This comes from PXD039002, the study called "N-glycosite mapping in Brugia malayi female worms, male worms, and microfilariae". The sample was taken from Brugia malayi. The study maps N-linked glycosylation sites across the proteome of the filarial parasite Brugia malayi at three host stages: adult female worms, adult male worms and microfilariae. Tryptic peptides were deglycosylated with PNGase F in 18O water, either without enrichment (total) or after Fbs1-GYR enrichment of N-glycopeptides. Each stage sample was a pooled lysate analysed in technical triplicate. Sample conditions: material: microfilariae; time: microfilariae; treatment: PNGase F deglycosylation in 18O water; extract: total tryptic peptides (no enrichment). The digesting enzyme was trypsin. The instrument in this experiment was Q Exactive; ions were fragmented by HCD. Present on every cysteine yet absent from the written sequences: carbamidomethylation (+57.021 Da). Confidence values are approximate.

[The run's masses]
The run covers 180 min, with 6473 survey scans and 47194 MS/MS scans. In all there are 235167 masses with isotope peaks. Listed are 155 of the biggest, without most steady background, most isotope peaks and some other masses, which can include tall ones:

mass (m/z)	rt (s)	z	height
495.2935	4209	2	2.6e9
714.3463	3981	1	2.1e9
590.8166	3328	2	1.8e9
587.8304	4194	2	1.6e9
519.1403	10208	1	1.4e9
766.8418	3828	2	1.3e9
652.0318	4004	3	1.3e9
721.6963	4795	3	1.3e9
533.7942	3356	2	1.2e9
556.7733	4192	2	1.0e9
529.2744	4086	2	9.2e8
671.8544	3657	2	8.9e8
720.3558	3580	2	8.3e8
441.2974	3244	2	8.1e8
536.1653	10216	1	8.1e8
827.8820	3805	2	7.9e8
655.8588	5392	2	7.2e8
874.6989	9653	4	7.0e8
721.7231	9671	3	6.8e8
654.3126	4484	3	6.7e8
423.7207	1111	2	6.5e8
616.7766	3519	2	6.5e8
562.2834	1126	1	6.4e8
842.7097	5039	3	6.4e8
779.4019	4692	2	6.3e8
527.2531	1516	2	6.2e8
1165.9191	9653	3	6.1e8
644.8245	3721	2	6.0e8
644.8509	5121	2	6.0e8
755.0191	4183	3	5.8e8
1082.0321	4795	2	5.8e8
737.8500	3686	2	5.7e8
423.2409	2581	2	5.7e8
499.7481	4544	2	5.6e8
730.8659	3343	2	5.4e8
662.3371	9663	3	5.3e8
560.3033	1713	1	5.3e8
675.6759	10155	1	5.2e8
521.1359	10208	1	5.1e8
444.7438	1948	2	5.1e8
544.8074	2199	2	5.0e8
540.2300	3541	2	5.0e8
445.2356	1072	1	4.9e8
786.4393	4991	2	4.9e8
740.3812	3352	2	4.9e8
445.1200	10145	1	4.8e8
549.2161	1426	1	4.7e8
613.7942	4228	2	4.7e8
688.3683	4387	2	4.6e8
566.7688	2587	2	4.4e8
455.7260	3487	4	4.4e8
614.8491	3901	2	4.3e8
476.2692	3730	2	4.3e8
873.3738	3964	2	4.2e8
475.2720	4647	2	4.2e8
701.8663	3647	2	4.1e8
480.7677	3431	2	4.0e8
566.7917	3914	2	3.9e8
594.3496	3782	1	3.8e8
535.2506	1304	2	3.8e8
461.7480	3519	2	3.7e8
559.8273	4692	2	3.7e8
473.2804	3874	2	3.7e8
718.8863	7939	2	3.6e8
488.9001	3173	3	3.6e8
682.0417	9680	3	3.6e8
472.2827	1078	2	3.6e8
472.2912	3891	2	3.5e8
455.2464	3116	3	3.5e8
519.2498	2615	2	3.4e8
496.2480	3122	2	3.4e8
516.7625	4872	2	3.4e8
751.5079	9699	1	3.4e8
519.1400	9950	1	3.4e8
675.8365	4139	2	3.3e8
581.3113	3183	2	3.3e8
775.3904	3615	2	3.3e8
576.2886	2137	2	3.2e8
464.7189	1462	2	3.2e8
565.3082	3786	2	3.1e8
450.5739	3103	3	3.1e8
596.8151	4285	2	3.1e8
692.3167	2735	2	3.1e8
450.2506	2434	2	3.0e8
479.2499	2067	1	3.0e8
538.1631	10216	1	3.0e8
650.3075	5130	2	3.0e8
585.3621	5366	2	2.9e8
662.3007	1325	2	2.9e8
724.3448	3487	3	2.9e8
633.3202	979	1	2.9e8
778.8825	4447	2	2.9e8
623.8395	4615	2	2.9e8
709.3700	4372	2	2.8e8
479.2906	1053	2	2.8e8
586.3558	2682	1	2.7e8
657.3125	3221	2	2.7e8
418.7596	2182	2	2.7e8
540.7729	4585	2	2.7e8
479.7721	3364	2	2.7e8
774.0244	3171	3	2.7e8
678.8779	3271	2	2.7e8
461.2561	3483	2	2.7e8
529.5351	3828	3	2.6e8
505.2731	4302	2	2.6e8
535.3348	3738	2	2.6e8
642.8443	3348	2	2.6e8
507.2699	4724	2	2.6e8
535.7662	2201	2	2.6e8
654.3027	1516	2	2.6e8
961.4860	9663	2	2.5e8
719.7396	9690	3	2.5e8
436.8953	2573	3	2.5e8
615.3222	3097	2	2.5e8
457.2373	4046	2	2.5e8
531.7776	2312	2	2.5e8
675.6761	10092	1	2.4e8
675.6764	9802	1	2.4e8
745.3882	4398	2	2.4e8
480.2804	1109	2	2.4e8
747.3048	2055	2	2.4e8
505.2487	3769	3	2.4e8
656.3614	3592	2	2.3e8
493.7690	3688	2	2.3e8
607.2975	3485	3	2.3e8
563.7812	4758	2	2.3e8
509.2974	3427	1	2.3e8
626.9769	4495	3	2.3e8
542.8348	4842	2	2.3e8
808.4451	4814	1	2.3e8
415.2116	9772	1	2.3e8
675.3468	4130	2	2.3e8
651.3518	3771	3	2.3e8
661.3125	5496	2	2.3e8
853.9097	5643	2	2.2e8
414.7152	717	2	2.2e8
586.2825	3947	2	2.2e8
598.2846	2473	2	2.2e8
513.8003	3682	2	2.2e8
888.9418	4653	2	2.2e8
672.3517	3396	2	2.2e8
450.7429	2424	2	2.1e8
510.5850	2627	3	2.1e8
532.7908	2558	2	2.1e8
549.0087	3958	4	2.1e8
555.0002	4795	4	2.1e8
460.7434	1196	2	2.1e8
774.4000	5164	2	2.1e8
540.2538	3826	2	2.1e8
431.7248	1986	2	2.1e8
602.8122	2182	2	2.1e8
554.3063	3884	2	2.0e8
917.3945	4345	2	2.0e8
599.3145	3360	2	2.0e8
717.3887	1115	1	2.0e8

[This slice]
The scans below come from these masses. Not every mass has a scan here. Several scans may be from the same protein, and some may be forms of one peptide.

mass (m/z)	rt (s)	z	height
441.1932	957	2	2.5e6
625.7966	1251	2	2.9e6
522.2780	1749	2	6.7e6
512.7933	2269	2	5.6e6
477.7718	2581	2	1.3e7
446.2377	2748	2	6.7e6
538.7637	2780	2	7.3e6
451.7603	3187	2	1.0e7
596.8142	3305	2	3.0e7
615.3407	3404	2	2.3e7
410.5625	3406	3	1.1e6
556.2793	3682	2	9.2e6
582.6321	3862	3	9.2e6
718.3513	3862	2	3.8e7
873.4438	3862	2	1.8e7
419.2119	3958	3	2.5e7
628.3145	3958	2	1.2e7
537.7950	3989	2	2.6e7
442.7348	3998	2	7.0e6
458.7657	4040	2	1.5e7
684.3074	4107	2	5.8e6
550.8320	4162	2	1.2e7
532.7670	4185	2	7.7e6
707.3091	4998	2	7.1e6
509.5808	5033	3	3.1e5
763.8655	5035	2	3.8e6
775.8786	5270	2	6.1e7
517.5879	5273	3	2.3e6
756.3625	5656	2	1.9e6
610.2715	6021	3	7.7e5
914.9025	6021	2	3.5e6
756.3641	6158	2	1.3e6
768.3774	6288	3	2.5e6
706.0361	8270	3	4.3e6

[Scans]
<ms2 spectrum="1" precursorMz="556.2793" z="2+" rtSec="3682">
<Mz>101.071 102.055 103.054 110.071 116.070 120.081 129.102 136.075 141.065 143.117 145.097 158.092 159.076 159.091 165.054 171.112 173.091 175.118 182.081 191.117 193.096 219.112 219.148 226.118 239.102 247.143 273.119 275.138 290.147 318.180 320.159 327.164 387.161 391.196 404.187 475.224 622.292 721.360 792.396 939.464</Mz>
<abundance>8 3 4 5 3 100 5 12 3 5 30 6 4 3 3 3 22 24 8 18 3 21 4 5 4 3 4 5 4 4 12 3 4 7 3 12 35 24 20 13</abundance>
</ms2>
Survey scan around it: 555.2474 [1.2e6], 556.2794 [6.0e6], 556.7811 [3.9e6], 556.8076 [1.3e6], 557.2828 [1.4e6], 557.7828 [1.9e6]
Peak labels:
120.08 → immonium F
143.12 → internal-AV-CO
145.10 → a2
158.09 → y1-NH3
171.11 → internal-AV
173.09 → b2
175.12 → y1
191.12 → internal-AF-CO
219.11 → internal-AF
219.15 → internal-VF-CO
247.14 → internal-VF
273.12 → y2-NH3
290.15 → y2
318.18 → internal-FAV
320.16 → b3
387.16 → y3-NH3
391.20 → b4
404.19 → y3
475.22 → y4
622.29 → y5
721.36 → y6
792.40 → y7
939.46 → y8
Peptide: TAFAVFANDR (99%)
Protein: Bm2700 (Bm2700, A0A1I9GD78)

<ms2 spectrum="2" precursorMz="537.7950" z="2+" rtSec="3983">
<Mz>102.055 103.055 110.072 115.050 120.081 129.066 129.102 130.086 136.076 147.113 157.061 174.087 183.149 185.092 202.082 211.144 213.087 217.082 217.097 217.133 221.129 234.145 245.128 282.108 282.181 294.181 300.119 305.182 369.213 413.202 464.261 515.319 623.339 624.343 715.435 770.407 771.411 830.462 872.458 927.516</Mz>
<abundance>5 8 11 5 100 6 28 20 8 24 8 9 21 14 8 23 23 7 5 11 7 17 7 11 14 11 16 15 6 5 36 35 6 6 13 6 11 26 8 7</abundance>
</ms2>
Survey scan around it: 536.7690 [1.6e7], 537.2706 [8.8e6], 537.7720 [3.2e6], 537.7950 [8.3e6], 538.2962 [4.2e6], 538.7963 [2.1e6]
Peak labels:
120.08 → immonium F
129.10 → y1-H2O
130.09 → y1-NH3
147.11 → y1
183.15 → internal-LP-CO
185.09 → internal-PD-CO
211.14 → internal-LP
213.09 → internal-PD
217.13 → a2
234.15 → y2
245.13 → b2
282.11 → internal-PDS-H2O
282.18 → internal-PLA
300.12 → internal-PDS
305.18 → y3
369.21 → internal-PLAS
413.20 → internal-PDSL
464.26 → y9++
515.32 → y5
623.34 → internal-PDSLPL
715.44 → y7
770.41 → b7
830.46 → y8
927.52 → y9
Peptide: FPDSLPLASK (99%)
Protein: DnaJ homolog subfamily B member 13 (Bma-dnj-13, A0A0J9XYB9)

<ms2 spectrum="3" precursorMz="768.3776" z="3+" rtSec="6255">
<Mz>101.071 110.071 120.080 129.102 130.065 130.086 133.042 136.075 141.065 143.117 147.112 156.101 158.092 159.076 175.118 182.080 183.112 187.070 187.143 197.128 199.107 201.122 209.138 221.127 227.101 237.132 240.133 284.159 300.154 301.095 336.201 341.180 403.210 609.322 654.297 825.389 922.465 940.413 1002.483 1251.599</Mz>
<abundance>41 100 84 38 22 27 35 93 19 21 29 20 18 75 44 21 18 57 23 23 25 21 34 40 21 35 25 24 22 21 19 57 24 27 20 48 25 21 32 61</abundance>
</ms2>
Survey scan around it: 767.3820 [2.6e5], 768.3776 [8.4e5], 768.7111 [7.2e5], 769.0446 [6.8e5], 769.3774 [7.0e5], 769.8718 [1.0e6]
Peak labels:
110.07 → immonium H
133.04 → immonium C(cam)
136.08 → immonium Y
158.09 → y1-NH3
159.08 → a2
175.12 → y1
183.11 → internal-TV-H2O
187.07 → b2
197.13 → internal-VP
199.11 → internal-PT
201.12 → internal-TV
209.14 → internal-VH-CO
237.13 → internal-VH
300.15 → b3
336.20 → internal-VVH
403.21 → y3
825.39 → y7
922.47 → y17++
940.41 → y8
1002.48 → y18++
1251.60 → y11
Peptide: DALCGTVVHVPTLDGTTYPMR (90%)
Protein: DnaJ homolog subfamily B member 13 (Bma-dnj-13, A0A0J9XYB9)

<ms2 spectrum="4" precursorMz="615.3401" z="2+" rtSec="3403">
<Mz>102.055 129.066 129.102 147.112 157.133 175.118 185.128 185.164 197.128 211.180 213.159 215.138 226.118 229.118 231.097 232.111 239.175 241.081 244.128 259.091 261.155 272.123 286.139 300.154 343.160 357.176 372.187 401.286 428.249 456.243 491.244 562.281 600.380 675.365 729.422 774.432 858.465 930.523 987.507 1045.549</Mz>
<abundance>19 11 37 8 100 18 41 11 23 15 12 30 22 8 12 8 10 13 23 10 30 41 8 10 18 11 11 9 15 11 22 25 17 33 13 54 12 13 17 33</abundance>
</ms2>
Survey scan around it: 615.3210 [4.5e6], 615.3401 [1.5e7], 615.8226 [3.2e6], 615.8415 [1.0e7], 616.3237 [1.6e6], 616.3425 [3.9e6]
Peak labels:
102.06 → immonium E
129.10 → y1-H2O
147.11 → y1
157.13 → a2
185.13 → b2
185.16 → internal-VL-CO
213.16 → internal-VL
229.12 → internal-LD
231.10 → internal-TE
244.13 → y2-NH3
261.16 → y2
272.12 → internal-DGV
286.14 → internal-LDG
300.15 → b3
357.18 → b4
372.19 → y3-H2O
428.25 → y8-H2O++
456.24 → b5
491.24 → y4
562.28 → y5
675.37 → y6
774.43 → y7
930.52 → y9
1045.55 → y10
Peptide: ALDGVVLATENK (99%)
Protein: Proteasome subunit alpha type (bma-pas-2, A0A0J9XPW0)

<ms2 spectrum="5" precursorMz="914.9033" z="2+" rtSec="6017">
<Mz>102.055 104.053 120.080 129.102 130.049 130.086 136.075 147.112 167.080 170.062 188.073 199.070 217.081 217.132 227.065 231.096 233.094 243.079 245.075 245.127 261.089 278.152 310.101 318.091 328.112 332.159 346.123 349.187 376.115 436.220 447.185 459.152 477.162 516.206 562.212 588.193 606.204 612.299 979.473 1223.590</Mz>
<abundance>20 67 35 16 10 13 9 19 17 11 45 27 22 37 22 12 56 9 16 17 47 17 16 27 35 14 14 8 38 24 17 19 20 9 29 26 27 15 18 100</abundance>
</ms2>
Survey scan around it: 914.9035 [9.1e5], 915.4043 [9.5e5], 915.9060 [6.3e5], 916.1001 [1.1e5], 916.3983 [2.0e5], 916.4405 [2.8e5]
Peak labels:
102.06 → immonium E
104.05 → immonium M
120.08 → immonium F
129.10 → y1-H2O
130.09 → y1-NH3
147.11 → y1
199.07 → internal-DT-H2O
217.08 → internal-DT
217.13 → internal-PF-CO
227.07 → internal-ED-H2O
231.10 → internal-TE
233.09 → a2
243.08 → b2-H2O
245.08 → internal-ED
245.13 → internal-PF
261.09 → b2
278.15 → y2
318.09 → internal-SDD
328.11 → internal-EDT-H2O
332.16 → y3-NH3
346.12 → internal-EDT
349.19 → y3
376.12 → b3
436.22 → y4
447.19 → internal-PFSD
459.15 → b4-H2O
477.16 → b4
562.21 → internal-PFSDD
588.19 → b5-H2O
606.20 → b5
612.30 → y11++
979.47 → y9
1223.59 → y11
Peptide: MEDTEPFSDDLLSAMK (99%)
Protein: Guanine nucleotide-binding protein G(O), alpha subunit, putative (Bma-goa-1, A0A4E9FNQ2)

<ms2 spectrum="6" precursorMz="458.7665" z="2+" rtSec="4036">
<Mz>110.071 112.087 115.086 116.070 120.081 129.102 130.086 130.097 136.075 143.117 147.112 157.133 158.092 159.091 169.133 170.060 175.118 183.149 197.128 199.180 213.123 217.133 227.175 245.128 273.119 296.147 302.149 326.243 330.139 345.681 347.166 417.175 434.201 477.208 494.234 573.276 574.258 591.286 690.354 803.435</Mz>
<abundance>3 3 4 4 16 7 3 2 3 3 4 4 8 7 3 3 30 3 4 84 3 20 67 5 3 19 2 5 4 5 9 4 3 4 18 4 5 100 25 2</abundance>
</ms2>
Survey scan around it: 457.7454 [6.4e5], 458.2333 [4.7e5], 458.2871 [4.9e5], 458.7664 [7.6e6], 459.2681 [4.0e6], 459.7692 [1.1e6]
Peak labels:
112.09 → immonium R-NH3
120.08 → immonium F
158.09 → y1-NH3
169.13 → internal-VP-CO
175.12 → y1
197.13 → internal-VP
199.18 → a2
217.13 → internal-PF-CO
227.18 → b2
245.13 → internal-PF
273.12 → y2-NH3
296.15 → y5++
302.15 → internal-PFG
326.24 → b3
330.14 → y3-NH3
345.68 → y6++
347.17 → y3
417.18 → internal-PFGD
477.21 → y4-NH3
494.23 → y4
573.28 → y5-H2O
574.26 → y5-NH3
591.29 → y5
690.35 → y6
803.44 → y7
Peptide: LLVPFGDR (99%)
Protein: Guanine nucleotide-binding protein G(O), alpha subunit, putative (Bma-goa-1, A0A4E9FNQ2)

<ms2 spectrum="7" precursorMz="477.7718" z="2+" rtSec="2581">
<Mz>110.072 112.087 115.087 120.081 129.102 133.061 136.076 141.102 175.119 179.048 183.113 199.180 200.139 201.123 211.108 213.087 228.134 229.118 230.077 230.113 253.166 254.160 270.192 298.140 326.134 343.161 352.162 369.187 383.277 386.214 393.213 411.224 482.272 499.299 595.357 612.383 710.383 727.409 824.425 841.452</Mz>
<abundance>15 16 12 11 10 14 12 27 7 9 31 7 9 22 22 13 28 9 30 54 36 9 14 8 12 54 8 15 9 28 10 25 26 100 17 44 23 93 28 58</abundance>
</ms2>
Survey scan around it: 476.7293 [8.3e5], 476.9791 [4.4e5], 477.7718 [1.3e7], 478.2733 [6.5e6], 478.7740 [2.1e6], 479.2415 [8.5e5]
Peak labels:
112.09 → immonium R-NH3
133.06 → y1
200.14 → a2
201.12 → internal-DI-CO
211.11 → b2-NH3
213.09 → y2-NH3
228.13 → b2
229.12 → internal-DI
230.08 → internal-ND
230.11 → y2
254.16 → internal-RP
270.19 → internal-IR
326.13 → b3-NH3
343.16 → b3
369.19 → y3-NH3
383.28 → internal-IIR
386.21 → y3
482.27 → y4-NH3
499.30 → y4
595.36 → y5-NH3
612.38 → y5
710.38 → y6-NH3
727.41 → y6
824.43 → y7-NH3
841.45 → y7
Peptide: INDIIRPN (99%)
Protein: DnaJ homolog subfamily B member 13 (Bma-dnj-13, A0A0J9XYB9)

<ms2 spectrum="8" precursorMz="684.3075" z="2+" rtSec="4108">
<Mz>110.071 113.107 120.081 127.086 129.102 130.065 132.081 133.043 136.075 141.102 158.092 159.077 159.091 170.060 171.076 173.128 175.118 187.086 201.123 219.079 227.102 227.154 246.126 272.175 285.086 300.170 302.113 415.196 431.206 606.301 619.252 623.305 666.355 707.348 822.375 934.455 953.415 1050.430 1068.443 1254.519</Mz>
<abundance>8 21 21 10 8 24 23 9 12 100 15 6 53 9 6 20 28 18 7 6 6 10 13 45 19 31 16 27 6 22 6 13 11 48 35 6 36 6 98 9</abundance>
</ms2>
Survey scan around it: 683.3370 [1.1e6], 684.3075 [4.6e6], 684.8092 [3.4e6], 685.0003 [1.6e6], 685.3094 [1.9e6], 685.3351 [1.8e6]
Peak labels:
133.04 → immonium C(cam)
158.09 → y1-NH3
159.08 → internal-TG
159.09 → immonium W
175.12 → y1
272.18 → a2
300.17 → b2
302.11 → internal-WD
415.20 → b3
431.21 → y3-NH3
606.30 → y5
619.25 → y10-NH3++
707.35 → y6
822.38 → y7
953.42 → y8
1050.43 → y9-H2O
1068.44 → y9
1254.52 → y10
Peptide: IWDMDTGTCIR (99%)
Protein: U5 small nuclear ribonucleoprotein 40 kDa protein (Bm3208, A0A0K0J9A6)

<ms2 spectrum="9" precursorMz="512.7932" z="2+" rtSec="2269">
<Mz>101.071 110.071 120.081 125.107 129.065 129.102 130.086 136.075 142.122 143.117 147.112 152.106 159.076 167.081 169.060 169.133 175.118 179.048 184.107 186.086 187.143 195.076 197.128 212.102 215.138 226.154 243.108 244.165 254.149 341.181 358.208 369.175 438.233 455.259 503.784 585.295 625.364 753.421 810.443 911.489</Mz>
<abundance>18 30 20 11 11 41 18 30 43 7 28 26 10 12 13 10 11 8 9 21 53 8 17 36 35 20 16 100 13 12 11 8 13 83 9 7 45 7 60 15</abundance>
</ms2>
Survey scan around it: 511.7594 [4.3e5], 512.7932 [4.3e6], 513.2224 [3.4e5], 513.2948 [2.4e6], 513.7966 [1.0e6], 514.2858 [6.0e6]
Peak labels:
101.07 → immonium Q
129.10 → y1-H2O
130.09 → y1-NH3
147.11 → y1
159.08 → internal-TG
184.11 → internal-PN-CO
186.09 → internal-GQ
187.14 → a2
197.13 → b2-H2O
212.10 → internal-PN
215.14 → b2
226.15 → y2-H2O
243.11 → internal-GQG
244.17 → y2
254.15 → b3-H2O
341.18 → y3-NH3
358.21 → y3
438.23 → y4-NH3
455.26 → y4
503.78 → p-H2O++
625.36 → y6
753.42 → y7
810.44 → y8
911.49 → y9
Peptide: LTGQGLPNPK (99%)
Protein: DnaJ homolog subfamily B member 13 (Bma-dnj-13, A0A0J9XYB9)

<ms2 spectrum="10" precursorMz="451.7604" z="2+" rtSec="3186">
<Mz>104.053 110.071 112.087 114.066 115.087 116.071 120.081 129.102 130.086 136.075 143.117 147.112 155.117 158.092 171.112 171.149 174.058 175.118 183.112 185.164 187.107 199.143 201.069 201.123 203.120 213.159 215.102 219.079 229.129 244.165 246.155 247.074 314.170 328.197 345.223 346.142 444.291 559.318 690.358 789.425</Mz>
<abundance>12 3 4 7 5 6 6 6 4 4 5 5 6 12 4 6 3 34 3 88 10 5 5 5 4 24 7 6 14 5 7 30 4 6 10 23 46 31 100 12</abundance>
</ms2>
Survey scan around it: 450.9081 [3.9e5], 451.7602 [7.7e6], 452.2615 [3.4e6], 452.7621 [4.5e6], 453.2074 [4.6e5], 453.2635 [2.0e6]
Peak labels:
104.05 → immonium M
112.09 → immonium R-NH3
143.12 → internal-VA-CO
158.09 → y1-NH3
171.11 → internal-VA
171.15 → internal-VV-CO
175.12 → y1
185.16 → a2
187.11 → internal-DV-CO
199.14 → internal-VV
213.16 → b2
215.10 → internal-DV
219.08 → internal-MD-CO
229.13 → y2-NH3
246.16 → y2
247.07 → internal-MD
314.17 → internal-DVV
328.20 → y3-NH3
345.22 → y3
346.14 → internal-VMD
444.29 → y4
559.32 → y5
690.36 → y6
789.43 → y7
Peptide: LVMDVVAR (99%)
Protein: Guanine nucleotide-binding protein G(O), alpha subunit, putative (Bma-goa-1, A0A4E9FNQ2)

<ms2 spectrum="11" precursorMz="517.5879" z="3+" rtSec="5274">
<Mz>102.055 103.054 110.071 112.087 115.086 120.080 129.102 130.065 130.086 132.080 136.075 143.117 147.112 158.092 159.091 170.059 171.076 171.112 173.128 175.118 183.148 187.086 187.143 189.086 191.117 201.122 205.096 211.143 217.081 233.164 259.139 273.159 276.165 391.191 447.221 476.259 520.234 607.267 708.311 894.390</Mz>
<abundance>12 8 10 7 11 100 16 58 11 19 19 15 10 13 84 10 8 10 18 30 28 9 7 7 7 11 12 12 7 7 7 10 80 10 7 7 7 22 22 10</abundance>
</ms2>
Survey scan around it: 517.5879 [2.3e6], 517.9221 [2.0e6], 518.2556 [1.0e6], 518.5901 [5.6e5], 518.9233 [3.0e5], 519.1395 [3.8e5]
Peak labels:
102.06 → immonium E
112.09 → immonium R-NH3
120.08 → immonium F
143.12 → internal-GI-CO
158.09 → y1-NH3
159.09 → immonium W
171.08 → internal-TS-H2O
171.11 → internal-GI
175.12 → y1
183.15 → internal-PI-CO
187.09 → b2-H2O
189.09 → internal-TS
205.10 → b2
211.14 → internal-PI
217.08 → internal-SE
259.14 → y2-NH3
276.17 → y2
391.19 → y3
447.22 → b4
520.23 → y4
607.27 → y5
708.31 → y6
894.39 → y7
Peptide: FGIEPIWTSEDTR (99%)
Protein: Bm2700 (Bm2700, A0A1I9GD78)

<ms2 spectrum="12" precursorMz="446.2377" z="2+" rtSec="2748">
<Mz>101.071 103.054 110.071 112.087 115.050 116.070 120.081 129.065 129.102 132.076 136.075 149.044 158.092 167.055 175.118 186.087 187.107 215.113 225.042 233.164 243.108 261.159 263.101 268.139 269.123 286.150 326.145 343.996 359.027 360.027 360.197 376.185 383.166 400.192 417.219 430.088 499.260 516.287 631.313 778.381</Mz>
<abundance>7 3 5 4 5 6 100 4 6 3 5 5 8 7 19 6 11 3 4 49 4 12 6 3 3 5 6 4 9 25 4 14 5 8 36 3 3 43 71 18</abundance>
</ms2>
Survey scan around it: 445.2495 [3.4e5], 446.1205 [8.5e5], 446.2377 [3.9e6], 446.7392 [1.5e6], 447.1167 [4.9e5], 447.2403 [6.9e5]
Peak labels:
101.07 → immonium Q
112.09 → immonium R-NH3
115.05 → internal-GG
120.08 → immonium F
158.09 → y1-NH3
175.12 → y1
186.09 → internal-GQ
233.16 → a2
243.11 → internal-GGQ
261.16 → b2
263.10 → internal-FD
286.15 → y2-NH3
360.20 → y3
376.19 → b3
400.19 → y4-NH3
417.22 → y4
499.26 → y5-NH3
516.29 → y5
631.31 → y6
778.38 → y7
Peptide: LFDVGGQR (99%)
Protein: Guanine nucleotide-binding protein G(O), alpha subunit, putative (Bma-goa-1, A0A4E9FNQ2)

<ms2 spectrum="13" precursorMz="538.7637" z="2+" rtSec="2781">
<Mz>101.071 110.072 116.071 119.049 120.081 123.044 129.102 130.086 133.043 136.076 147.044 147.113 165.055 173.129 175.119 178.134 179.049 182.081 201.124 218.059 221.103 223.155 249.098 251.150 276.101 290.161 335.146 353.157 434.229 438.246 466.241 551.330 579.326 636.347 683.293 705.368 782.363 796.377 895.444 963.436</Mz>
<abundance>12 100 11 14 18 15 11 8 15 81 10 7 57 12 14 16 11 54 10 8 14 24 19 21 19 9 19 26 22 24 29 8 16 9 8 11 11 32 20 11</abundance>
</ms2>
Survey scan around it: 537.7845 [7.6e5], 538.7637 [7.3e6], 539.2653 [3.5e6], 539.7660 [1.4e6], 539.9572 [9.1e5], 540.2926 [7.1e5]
Peak labels:
101.07 → immonium Q
110.07 → immonium H
133.04 → immonium C(cam)
136.08 → immonium Y
173.13 → a2
182.08 → y1
201.12 → b2
218.06 → internal-GC
223.16 → internal-HI-CO
251.15 → internal-HI
335.15 → internal-SQH-H2O
353.16 → internal-SQH
438.25 → a4
466.24 → b4
551.33 → a5
579.33 → b5
636.35 → b6
796.38 → b7
895.44 → b8
963.44 → y8
Peptide: ISQHIGCVY (99%)
Protein: Proteasome subunit alpha type (bma-pas-2, A0A0J9XPW0)

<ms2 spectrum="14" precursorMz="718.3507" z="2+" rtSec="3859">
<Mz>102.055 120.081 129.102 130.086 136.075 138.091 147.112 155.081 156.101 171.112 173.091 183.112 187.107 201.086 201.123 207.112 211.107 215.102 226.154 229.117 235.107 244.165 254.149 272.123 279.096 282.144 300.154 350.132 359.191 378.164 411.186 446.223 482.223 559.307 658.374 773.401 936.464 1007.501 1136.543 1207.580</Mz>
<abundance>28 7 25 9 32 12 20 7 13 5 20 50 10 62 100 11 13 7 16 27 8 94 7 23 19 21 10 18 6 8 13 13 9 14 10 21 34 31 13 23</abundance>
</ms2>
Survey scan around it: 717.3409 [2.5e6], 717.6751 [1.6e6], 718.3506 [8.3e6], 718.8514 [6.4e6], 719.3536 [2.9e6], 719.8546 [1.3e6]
Peak labels:
102.06 → a1
129.10 → y1-H2O
130.09 → y1-NH3
136.08 → immonium Y
147.11 → y1
171.11 → internal-VA
173.09 → internal-AE-CO
187.11 → internal-DV-CO
201.09 → internal-AE
201.12 → a2
207.11 → internal-AY-CO
211.11 → b2-H2O
215.10 → internal-DV
226.15 → y2-H2O
229.12 → b2
235.11 → internal-AY
244.17 → y2
272.12 → internal-AEA
279.10 → internal-YD
282.14 → b3-H2O
300.15 → b3
350.13 → internal-AYD
359.19 → y3
378.16 → internal-YDV
411.19 → b4-H2O
446.22 → y4
482.22 → b5-H2O
559.31 → y5
658.37 → y6
773.40 → y7
936.46 → y8
1007.50 → y9
1136.54 → y10
1207.58 → y11
Peptide: EVAEAYDVLSDPK (99%)
Protein: DnaJ homolog subfamily B member 13 (Bma-dnj-13, A0A0J9XYB9)

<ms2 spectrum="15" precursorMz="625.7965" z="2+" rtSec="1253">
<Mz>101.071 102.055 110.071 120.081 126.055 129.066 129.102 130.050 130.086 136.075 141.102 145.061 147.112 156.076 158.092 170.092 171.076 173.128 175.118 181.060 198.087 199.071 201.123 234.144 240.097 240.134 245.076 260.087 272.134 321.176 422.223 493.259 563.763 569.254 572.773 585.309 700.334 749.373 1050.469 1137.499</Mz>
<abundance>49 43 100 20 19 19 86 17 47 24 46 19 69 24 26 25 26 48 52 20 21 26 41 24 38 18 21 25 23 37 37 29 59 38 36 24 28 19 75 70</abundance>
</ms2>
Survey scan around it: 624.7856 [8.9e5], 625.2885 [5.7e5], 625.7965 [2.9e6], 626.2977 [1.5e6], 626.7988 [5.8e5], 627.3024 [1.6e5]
Peak labels:
101.07 → immonium Q
102.06 → immonium E
129.10 → y1-H2O
130.09 → y1-NH3
147.11 → y1
173.13 → a2
201.12 → b2
234.14 → y2
240.13 → b3-H2O
260.09 → internal-SGD
321.18 → y3
422.22 → y4
493.26 → y5
569.25 → y11++
749.37 → y7
1050.47 → y10
1137.50 → y11
Peptide: ISGDEQQATSSK (99%)
Protein: BMA-SWSN-4 (bma-swsn-4, A0A0J9XVU3)

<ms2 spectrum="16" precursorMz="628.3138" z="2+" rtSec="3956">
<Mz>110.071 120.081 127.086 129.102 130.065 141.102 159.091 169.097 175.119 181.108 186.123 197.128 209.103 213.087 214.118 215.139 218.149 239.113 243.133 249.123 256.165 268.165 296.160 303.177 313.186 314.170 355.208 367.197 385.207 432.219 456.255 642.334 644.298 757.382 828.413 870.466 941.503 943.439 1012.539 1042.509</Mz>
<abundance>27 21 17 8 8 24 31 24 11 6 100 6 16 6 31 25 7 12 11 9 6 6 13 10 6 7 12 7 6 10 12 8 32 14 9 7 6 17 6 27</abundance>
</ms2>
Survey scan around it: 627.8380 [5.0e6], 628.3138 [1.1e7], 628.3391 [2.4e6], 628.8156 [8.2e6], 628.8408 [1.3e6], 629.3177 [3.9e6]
Peak labels:
110.07 → immonium H
129.10 → y1-H2O
159.09 → immonium W
181.11 → internal-HA-CO
186.12 → a2
209.10 → internal-HA
214.12 → b2
218.15 → y2
239.11 → internal-TH
296.16 → b3-NH3
313.19 → b3
314.17 → internal-VVD
355.21 → y3
456.26 → y4
642.33 → y5
828.41 → y6
943.44 → y7
1042.51 → y8
Peptide: NVVDWWTHAK (99%)
Protein: Bm2700 (Bm2700, A0A1I9GD78)

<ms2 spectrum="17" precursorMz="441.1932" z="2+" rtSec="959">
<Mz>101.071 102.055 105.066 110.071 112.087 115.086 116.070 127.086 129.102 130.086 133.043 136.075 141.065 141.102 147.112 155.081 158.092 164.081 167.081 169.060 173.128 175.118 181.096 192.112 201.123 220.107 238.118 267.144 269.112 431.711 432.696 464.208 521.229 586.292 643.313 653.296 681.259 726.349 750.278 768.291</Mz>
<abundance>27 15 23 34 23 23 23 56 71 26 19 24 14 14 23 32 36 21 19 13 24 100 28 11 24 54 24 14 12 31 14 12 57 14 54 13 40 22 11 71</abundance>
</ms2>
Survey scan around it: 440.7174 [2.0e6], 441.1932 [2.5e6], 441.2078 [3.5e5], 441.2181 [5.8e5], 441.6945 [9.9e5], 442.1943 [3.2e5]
Peak labels:
112.09 → immonium R-NH3
133.04 → immonium C(cam)
158.09 → y1-NH3
173.13 → a2
175.12 → y1
201.12 → b2
464.21 → y4
521.23 → y5
681.26 → y6
750.28 → y7-H2O
768.29 → y7
Peptide: ISCGSSDR (99%)
Protein: U5 small nuclear ribonucleoprotein 40 kDa protein (Bm3208, A0A0K0J9A6)

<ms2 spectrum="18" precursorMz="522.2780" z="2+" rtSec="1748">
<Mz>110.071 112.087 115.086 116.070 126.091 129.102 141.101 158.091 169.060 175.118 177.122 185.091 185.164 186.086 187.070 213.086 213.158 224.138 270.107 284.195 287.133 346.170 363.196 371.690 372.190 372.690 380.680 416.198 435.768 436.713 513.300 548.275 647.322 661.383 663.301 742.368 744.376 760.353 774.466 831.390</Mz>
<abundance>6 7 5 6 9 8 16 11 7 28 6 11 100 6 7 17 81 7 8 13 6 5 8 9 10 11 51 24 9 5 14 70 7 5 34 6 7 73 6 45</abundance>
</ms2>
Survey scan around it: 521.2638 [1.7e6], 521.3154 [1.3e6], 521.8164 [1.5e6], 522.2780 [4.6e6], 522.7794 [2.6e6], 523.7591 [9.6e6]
Peak labels:
112.09 → immonium R-NH3
158.09 → y1-NH3
175.12 → y1
185.09 → internal-PD-CO
185.16 → a2
186.09 → internal-GQ
213.09 → internal-PD
213.16 → b2
270.11 → internal-PDG
284.20 → b3
346.17 → y3-NH3
363.20 → y3
380.68 → y7++
416.20 → y8++
548.28 → y5
663.30 → y6
760.35 → y7
831.39 → y8
Peptide: VLAPDGQSTR (99%)
Protein: DnaJ homolog subfamily B member 13 (Bma-dnj-13, A0A0J9XYB9)

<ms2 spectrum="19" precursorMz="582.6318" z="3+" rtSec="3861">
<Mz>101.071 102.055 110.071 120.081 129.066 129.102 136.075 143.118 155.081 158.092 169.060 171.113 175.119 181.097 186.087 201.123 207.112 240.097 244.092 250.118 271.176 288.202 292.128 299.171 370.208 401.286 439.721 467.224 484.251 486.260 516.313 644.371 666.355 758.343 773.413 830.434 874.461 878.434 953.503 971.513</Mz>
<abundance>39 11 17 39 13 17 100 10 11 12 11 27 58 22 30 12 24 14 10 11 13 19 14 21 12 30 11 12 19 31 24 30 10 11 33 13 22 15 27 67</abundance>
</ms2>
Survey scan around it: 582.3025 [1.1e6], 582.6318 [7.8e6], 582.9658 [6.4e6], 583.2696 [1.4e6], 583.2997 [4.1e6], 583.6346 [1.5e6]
Peak labels:
101.07 → immonium Q
102.06 → immonium E
136.08 → immonium Y
143.12 → a2
158.09 → y1-NH3
171.11 → b2
175.12 → y1
186.09 → internal-GQ
244.09 → internal-QD
271.18 → a3
288.20 → y2
292.13 → internal-YQ
299.17 → b3
370.21 → b4
401.29 → y3
467.22 → b5-NH3
484.25 → b5
486.26 → y8++
516.31 → y4
644.37 → y5
758.34 → b7-NH3
773.41 → y6
874.46 → y7
953.50 → y8-H2O
971.51 → y8
Peptide: LGQANYQPTEQDILR (99%)
Protein: Guanine nucleotide-binding protein G(O), alpha subunit, putative (Bma-goa-1, A0A4E9FNQ2)

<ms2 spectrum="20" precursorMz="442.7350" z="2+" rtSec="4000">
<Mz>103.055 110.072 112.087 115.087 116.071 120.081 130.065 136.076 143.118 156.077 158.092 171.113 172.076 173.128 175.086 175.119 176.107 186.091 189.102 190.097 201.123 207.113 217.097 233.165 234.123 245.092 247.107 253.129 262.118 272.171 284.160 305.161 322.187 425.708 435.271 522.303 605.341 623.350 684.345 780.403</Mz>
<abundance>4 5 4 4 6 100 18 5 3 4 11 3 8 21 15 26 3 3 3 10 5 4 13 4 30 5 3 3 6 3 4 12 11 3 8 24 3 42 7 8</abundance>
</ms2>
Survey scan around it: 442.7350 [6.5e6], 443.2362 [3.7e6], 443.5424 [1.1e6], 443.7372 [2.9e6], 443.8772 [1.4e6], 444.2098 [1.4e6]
Peak labels:
112.09 → immonium R-NH3
120.08 → immonium F
158.09 → y1-NH3
173.13 → internal-SL-CO
175.12 → y1
201.12 → internal-SL
234.12 → a2
245.09 → b2-NH3
262.12 → b2
305.16 → y2-NH3
322.19 → y2
435.27 → y3
522.30 → y4
605.34 → y5-H2O
623.35 → y5
Peptide: NFTSLFR (98%)
Protein: Bm2700 (Bm2700, A0A1I9GD78)

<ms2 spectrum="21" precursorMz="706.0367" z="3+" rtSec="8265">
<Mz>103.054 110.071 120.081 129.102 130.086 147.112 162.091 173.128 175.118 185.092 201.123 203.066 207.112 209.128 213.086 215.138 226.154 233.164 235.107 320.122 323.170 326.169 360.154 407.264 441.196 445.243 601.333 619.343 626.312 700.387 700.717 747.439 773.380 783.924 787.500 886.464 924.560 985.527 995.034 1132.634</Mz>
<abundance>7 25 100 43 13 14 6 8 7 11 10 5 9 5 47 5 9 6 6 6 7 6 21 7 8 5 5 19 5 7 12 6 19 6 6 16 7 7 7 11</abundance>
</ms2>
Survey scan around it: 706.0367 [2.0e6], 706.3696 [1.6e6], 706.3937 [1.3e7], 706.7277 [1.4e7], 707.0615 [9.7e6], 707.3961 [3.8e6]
Peak labels:
110.07 → immonium H
120.08 → immonium F
175.12 → y1
207.11 → a2
235.11 → b2
783.92 → y14++
787.50 → y7
924.56 → y8
Peptide: FSDSLELDDGIHTALLTLR (90%)
Protein: Proteasome subunit alpha type (bma-pas-2, A0A0J9XPW0)
Likely interfering peptide: KPDIDGFLVGGASLKPDFIK, charge 3, m/z 706.39; its peaks: y1 147.11, b2 226.15, y3 407.26, y5 619.34, b6 626.31, y6 747.44, b7 773.38, b8 886.46, b9 985.53, y11 1132.63

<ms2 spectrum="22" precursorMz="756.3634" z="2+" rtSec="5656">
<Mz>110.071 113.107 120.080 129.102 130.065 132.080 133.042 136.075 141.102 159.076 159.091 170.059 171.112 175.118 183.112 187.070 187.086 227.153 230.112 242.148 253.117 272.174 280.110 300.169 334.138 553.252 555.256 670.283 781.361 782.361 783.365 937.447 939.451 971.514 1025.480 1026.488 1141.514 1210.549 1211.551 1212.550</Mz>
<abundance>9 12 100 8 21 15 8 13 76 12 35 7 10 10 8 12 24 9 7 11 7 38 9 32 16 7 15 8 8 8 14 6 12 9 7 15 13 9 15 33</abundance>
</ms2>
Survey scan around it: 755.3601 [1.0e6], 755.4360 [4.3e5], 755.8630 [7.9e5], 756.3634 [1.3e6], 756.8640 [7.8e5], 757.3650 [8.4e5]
Peak labels:
120.08 → immonium F
133.04 → immonium C(cam)
159.09 → immonium W
175.12 → y1
272.17 → a2
300.17 → b2
553.25 → y4
555.26 → b5-H2O
781.36 → y6
782.36 → y6 isotope
783.37 → y6 2nd isotope
937.45 → y8
939.45 → b9-H2O
1210.55 → y11
1211.55 → y11 isotope
1212.55 → y11 2nd isotope
Peptide: LWADSGVLDCFAR isolated at M+2 (70%); alternatively something else (30%)
Protein: Guanine nucleotide-binding protein G(O), alpha subunit, putative (Bma-goa-1, A0A4E9FNQ2), if the peptide is right

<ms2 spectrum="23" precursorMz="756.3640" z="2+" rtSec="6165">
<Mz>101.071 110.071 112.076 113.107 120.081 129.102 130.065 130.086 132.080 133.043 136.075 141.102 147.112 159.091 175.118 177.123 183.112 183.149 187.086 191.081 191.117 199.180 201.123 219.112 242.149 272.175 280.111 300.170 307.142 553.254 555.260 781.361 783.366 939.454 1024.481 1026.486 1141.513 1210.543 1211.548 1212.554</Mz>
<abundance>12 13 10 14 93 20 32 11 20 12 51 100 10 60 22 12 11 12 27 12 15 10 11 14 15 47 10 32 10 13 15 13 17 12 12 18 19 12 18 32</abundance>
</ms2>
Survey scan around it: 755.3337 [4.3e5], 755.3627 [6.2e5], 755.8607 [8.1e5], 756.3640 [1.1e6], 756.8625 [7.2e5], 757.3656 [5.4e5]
Peak labels:
120.08 → immonium F
133.04 → immonium C(cam)
159.09 → immonium W
175.12 → y1
272.18 → a2
300.17 → b2
553.25 → y4
555.26 → b5-H2O
781.36 → y6
939.45 → b9-H2O
1024.48 → y9
1210.54 → y11
1211.55 → y11 isotope
1212.55 → y11 2nd isotope
Peptide: LWADSGVLDCFAR isolated at M+2 (75%); alternatively something else (25%)
Protein: Guanine nucleotide-binding protein G(O), alpha subunit, putative (Bma-goa-1, A0A4E9FNQ2), if the peptide is right

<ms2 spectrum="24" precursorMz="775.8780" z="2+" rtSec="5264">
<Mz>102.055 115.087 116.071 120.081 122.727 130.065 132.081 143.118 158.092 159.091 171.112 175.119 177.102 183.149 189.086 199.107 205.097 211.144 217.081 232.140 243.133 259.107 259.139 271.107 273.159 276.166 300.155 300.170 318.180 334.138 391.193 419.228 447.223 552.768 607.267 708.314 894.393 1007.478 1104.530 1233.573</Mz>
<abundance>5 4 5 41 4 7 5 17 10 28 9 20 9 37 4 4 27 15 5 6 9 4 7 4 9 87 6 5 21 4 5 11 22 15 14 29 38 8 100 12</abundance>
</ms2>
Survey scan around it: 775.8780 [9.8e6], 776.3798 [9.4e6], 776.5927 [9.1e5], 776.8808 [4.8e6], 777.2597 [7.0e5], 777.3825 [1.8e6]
Same neutral mass as scan 11, at another charge and at about the same time. Recurring here: that scan's b2, b4, y1, y2, y3, y5, y6 and y7.
Peak labels:
102.06 → immonium E
120.08 → immonium F
143.12 → internal-GI-CO
158.09 → y1-NH3
159.09 → immonium W
171.11 → internal-GI
175.12 → y1
177.10 → a2
183.15 → internal-PI-CO
189.09 → internal-TS
205.10 → b2
211.14 → internal-PI
217.08 → internal-SE
243.13 → internal-IE
259.14 → y2-NH3
276.17 → y2
300.16 → internal-GIE
300.17 → b3-H2O
318.18 → b3
391.19 → y3
419.23 → a4
447.22 → b4
552.77 → y9++
607.27 → y5
708.31 → y6
894.39 → y7
1007.48 → y8
1104.53 → y9
1233.57 → y10
Peptide: FGIEPIWTSEDTR (99%)
Protein: Bm2700 (Bm2700, A0A1I9GD78)

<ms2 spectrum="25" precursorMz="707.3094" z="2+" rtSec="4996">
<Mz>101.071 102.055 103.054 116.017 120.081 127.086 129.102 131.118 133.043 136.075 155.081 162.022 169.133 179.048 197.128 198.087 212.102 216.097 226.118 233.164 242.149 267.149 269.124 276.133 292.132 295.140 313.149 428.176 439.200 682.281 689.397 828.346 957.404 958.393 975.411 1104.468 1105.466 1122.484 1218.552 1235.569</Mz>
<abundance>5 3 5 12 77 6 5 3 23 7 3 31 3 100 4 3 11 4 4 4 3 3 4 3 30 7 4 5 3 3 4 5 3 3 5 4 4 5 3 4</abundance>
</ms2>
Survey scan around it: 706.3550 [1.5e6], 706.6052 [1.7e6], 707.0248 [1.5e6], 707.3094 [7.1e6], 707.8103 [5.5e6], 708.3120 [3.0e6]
Peak labels: -
Peptide: unknown

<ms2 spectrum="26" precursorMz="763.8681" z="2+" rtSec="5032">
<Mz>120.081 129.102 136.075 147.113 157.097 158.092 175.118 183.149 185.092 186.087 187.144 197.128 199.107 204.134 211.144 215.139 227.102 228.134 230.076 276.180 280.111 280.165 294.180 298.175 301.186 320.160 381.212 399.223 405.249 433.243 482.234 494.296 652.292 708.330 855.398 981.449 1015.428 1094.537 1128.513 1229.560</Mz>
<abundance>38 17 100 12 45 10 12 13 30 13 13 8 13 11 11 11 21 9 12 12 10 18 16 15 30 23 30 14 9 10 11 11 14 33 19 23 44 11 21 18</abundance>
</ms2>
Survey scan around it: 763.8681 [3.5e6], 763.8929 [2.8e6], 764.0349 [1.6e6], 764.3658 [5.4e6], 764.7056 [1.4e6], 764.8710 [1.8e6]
Peak labels:
120.08 → immonium F
136.08 → immonium Y
157.10 → a2
158.09 → y1-NH3
175.12 → y1
183.15 → internal-PL-CO
185.09 → b2
187.14 → internal-LT-CO
197.13 → internal-LT-H2O
199.11 → internal-PE-CO
211.14 → internal-PL
215.14 → internal-LT
227.10 → internal-PE
280.17 → b3-H2O
298.18 → b3
381.21 → b4-H2O
399.22 → b4
482.23 → y4
494.30 → b5-H2O
708.33 → y6
855.40 → y7
1015.43 → y8
1128.51 → y9
1229.56 → y10
Peptide: SPLTICFPEYSGR (99%)
Protein: Guanine nucleotide-binding protein G(O), alpha subunit, putative (Bma-goa-1, A0A4E9FNQ2)

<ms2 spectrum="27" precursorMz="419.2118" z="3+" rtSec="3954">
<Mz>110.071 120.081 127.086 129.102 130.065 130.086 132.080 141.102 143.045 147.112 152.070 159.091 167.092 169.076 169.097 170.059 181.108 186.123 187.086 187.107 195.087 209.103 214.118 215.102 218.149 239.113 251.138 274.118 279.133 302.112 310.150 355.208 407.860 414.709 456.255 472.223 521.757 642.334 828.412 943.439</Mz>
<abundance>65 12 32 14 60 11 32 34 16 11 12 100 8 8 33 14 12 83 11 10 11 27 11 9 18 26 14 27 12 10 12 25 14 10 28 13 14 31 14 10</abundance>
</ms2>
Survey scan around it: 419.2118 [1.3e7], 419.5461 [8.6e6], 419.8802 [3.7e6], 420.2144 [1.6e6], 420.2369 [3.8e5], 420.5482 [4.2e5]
Same neutral mass as scan 16, at another charge and at about the same time. Recurring here: that scan's b2, y2, y3, y4, y5, y6 and y7.
Peak labels:
110.07 → immonium H
129.10 → y1-H2O
130.09 → y1-NH3
147.11 → y1
159.09 → immonium W
181.11 → internal-HA-CO
186.12 → a2
187.11 → internal-VD-CO
209.10 → internal-HA
214.12 → b2
215.10 → internal-VD
218.15 → y2
239.11 → internal-TH
274.12 → internal-DW-CO
302.11 → internal-DW
310.15 → internal-THA
355.21 → y3
414.71 → y6++
456.26 → y4
472.22 → y7++
521.76 → y8++
642.33 → y5
828.41 → y6
943.44 → y7
Peptide: NVVDWWTHAK (99%)
Protein: Bm2700 (Bm2700, A0A1I9GD78)

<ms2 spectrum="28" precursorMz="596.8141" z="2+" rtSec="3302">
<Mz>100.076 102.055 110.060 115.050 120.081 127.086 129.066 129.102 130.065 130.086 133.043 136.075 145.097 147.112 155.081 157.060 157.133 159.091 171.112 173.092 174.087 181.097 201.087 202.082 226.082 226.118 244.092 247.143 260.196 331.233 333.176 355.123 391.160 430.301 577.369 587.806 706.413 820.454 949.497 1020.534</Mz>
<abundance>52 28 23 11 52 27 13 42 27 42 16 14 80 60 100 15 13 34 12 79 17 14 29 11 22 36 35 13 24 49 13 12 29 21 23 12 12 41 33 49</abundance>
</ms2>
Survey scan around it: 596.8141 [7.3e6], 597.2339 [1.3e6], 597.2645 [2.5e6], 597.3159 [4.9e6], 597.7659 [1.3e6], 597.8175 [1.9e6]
Peak labels:
102.06 → immonium E
120.08 → immonium F
129.10 → y1-H2O
130.09 → y1-NH3
145.10 → a2
147.11 → y1
155.08 → b2-H2O
171.11 → internal-VA
173.09 → b2
201.09 → internal-AE
226.08 → internal-EN-H2O
226.12 → b3-H2O
244.09 → internal-EN
247.14 → internal-FV
260.20 → y2
331.23 → y3
391.16 → internal-NEF
430.30 → y4
577.37 → y5
587.81 → p-H2O++
706.41 → y6
820.45 → y7
949.50 → y8
1020.53 → y9
Peptide: ATAENEFVALK (80%); alternatively TAAENEFVALK (10%)

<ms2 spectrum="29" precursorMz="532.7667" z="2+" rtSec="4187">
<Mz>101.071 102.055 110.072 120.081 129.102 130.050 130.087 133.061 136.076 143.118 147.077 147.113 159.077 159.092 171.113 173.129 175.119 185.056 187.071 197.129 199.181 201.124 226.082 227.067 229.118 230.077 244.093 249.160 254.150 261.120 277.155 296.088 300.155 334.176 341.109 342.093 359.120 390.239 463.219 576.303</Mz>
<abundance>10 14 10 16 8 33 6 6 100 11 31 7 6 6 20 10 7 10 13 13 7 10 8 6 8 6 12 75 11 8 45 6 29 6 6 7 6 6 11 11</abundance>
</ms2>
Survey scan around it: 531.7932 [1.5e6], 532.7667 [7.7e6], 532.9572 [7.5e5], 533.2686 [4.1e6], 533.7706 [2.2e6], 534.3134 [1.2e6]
Peak labels:
101.07 → immonium Q
102.06 → immonium E
130.05 → y1-NH3
136.08 → immonium Y
143.12 → internal-LG-CO
147.08 → y1
159.08 → internal-GE-CO
171.11 → internal-LG
187.07 → internal-GE
201.12 → internal-ID-CO
229.12 → internal-ID
230.08 → internal-DN
244.09 → y2-NH3
249.16 → a2
261.12 → y2
277.16 → b2
300.16 → internal-LGE
334.18 → internal-YLG
359.12 → y3-NH3
390.24 → b3
463.22 → internal-YLGE
576.30 → b5
Peptide: IYLGEIDNQ (99%)
Protein: U5 small nuclear ribonucleoprotein 40 kDa protein (Bm3208, A0A0K0J9A6)

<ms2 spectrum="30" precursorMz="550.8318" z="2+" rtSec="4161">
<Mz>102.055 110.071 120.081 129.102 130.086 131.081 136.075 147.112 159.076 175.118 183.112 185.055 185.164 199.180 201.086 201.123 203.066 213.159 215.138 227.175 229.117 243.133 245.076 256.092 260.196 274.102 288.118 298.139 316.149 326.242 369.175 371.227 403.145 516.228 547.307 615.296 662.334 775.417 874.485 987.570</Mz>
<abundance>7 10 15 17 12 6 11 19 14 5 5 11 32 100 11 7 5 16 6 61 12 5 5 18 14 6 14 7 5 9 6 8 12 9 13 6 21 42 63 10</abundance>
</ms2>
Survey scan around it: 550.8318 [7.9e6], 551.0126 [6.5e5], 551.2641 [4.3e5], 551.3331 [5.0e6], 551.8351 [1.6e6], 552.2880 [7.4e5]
Peak labels:
102.06 → immonium E
129.10 → y1-H2O
130.09 → y1-NH3
131.08 → internal-SA-CO
147.11 → y1
159.08 → internal-SA
185.06 → internal-DS-H2O
185.16 → internal-LV-CO
199.18 → a2
201.09 → internal-AE
201.12 → internal-LD-CO
203.07 → internal-DS
213.16 → internal-LV
215.14 → internal-EI-CO
227.18 → b2
229.12 → internal-LD
243.13 → internal-EI
256.09 → internal-DSA-H2O
260.20 → y2
274.10 → internal-DSA
288.12 → internal-SAE
298.14 → internal-LDS-H2O
316.15 → internal-LDS
326.24 → b3
371.23 → y3-H2O
403.15 → internal-DSAE
547.31 → y5
662.33 → y6
775.42 → y7
874.49 → y8
987.57 → y9
Peptide: ILVLDSAEIK (99%)
Protein: BMA-COQ-6, isoform a (Bma-coq-6, A0A1I9G3Q1)

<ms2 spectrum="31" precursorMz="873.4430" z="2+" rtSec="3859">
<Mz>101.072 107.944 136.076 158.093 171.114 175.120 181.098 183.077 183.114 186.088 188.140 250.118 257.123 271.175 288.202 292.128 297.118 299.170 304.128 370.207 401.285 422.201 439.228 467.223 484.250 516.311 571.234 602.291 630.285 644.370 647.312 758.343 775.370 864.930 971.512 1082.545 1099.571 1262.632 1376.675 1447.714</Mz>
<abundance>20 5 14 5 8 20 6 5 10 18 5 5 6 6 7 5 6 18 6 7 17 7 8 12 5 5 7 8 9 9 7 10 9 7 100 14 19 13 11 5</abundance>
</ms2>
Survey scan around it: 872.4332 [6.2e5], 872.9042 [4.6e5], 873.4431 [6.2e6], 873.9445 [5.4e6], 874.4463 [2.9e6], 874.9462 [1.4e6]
Same neutral mass as scan 19, in a different charge state and at about the same time. The peaks in common include that scan's b4, b5, y1, y2, y3, y4, y5 and y8.
Peak labels:
101.07 → immonium Q
136.08 → immonium Y
158.09 → y1-NH3
171.11 → b2
175.12 → y1
186.09 → internal-GQ
257.12 → internal-GQA
271.18 → a3
288.20 → y2
292.13 → internal-YQ
299.17 → b3
370.21 → b4
401.29 → y3
467.22 → b5-NH3
484.25 → b5
516.31 → y4
571.23 → internal-PTEQD
630.29 → b6-NH3
644.37 → y5
647.31 → b6
758.34 → b7-NH3
775.37 → b7
864.93 → p-NH3++
971.51 → y8
1082.55 → y9-NH3
1099.57 → y9
1262.63 → y10
1376.68 → y11
1447.71 → y12
Peptide: LGQANYQPTEQDILR (99%)
Protein: Guanine nucleotide-binding protein G(O), alpha subunit, putative (Bma-goa-1, A0A4E9FNQ2)

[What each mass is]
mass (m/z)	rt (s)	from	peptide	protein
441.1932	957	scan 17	ISCGSSDR	U5 small nuclear ribonucleoprotein 40 kDa protein (A0A0K0J9A6)
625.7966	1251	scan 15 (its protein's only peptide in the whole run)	ISGDEQQATSSK	bma-swsn-4 (rests on one peptide)
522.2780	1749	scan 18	VLAPDGQSTR	Bma-dnj-13
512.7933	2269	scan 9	LTGQGLPNPK	Bma-dnj-13
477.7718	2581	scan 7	INDIIRPN	Bma-dnj-13
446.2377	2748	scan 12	LFDVGGQR	Bma-goa-1
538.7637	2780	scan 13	ISQHIGCVY	bma-pas-2
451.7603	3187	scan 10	LVMDVVAR	Bma-goa-1
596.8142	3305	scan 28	ATAENEFVALK (uncertain)	-
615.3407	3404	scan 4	ALDGVVLATENK	bma-pas-2
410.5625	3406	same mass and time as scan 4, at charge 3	ALDGVVLATENK	bma-pas-2
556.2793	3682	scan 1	TAFAVFANDR	Bm2700 (A0A1I9GD78)
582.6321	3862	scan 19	LGQANYQPTEQDILR	Bma-goa-1
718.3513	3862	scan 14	EVAEAYDVLSDPK	Bma-dnj-13
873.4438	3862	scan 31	LGQANYQPTEQDILR	Bma-goa-1
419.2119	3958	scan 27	NVVDWWTHAK	Bm2700 (A0A1I9GD78)
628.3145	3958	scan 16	NVVDWWTHAK	Bm2700 (A0A1I9GD78)
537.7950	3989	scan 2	FPDSLPLASK	Bma-dnj-13
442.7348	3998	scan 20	NFTSLFR	Bm2700 (A0A1I9GD78)
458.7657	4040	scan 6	LLVPFGDR	Bma-goa-1
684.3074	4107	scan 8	IWDMDTGTCIR	U5 small nuclear ribonucleoprotein 40 kDa protein (A0A0K0J9A6)
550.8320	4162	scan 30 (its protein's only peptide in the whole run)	ILVLDSAEIK	Bma-coq-6 (rests on one peptide)
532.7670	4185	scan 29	IYLGEIDNQ	U5 small nuclear ribonucleoprotein 40 kDa protein (A0A0K0J9A6)
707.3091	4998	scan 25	unknown	-
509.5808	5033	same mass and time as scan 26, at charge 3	SPLTICFPEYSGR	Bma-goa-1
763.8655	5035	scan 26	SPLTICFPEYSGR	Bma-goa-1
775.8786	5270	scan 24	FGIEPIWTSEDTR	Bm2700 (A0A1I9GD78)
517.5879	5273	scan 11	FGIEPIWTSEDTR	Bm2700 (A0A1I9GD78)
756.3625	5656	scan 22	LWADSGVLDCFAR isolated at M+2 (uncertain)	Bma-goa-1, if the peptide is right
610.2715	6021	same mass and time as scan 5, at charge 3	MEDTEPFSDDLLSAMK	Bma-goa-1
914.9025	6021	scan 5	MEDTEPFSDDLLSAMK	Bma-goa-1
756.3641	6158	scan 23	LWADSGVLDCFAR isolated at M+2 (uncertain)	Bma-goa-1, if the peptide is right
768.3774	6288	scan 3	DALCGTVVHVPTLDGTTYPMR	Bma-dnj-13
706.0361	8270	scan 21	FSDSLELDDGIHTALLTLR	bma-pas-2

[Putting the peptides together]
- Scans 1, 11, 16, 20, 24 and 27: 4 peptides of Bm2700 (Bm2700, A0A1I9GD78). These scans cover residues 4-16, 31-50 and 117-123 of its 175 residues.
- Scans 2, 3, 7, 9, 14 and 18: 6 peptides of DnaJ homolog subfamily B member 13 (Bma-dnj-13, A0A0J9XYB9). These scans cover residues 47-59, 182-191, 257-285, 290-299 and 315-324 of its 333 residues.
- Scans 4, 13 and 21: 3 peptides of Proteasome subunit alpha type (bma-pas-2, A0A0J9XPW0). These scans cover residues 41-52, 66-74 and 180-198 of its 235 residues.
- Scans 5, 6, 10, 12, 19, 26 and 31: 6 peptides of Guanine nucleotide-binding protein G(O), alpha subunit, putative (Bma-goa-1, A0A4E9FNQ2). These scans cover residues 91-98, 106-129, 163-177, 199-206 and 282-294 of its 354 residues. Scans 22 and 23 may belong here too.
- Scans 8, 17 and 29: 3 peptides of U5 small nuclear ribonucleoprotein 40 kDa protein (Bm3208, A0A0K0J9A6). These scans cover residues 125-135, 290-297 and 341-349 of its 349 residues.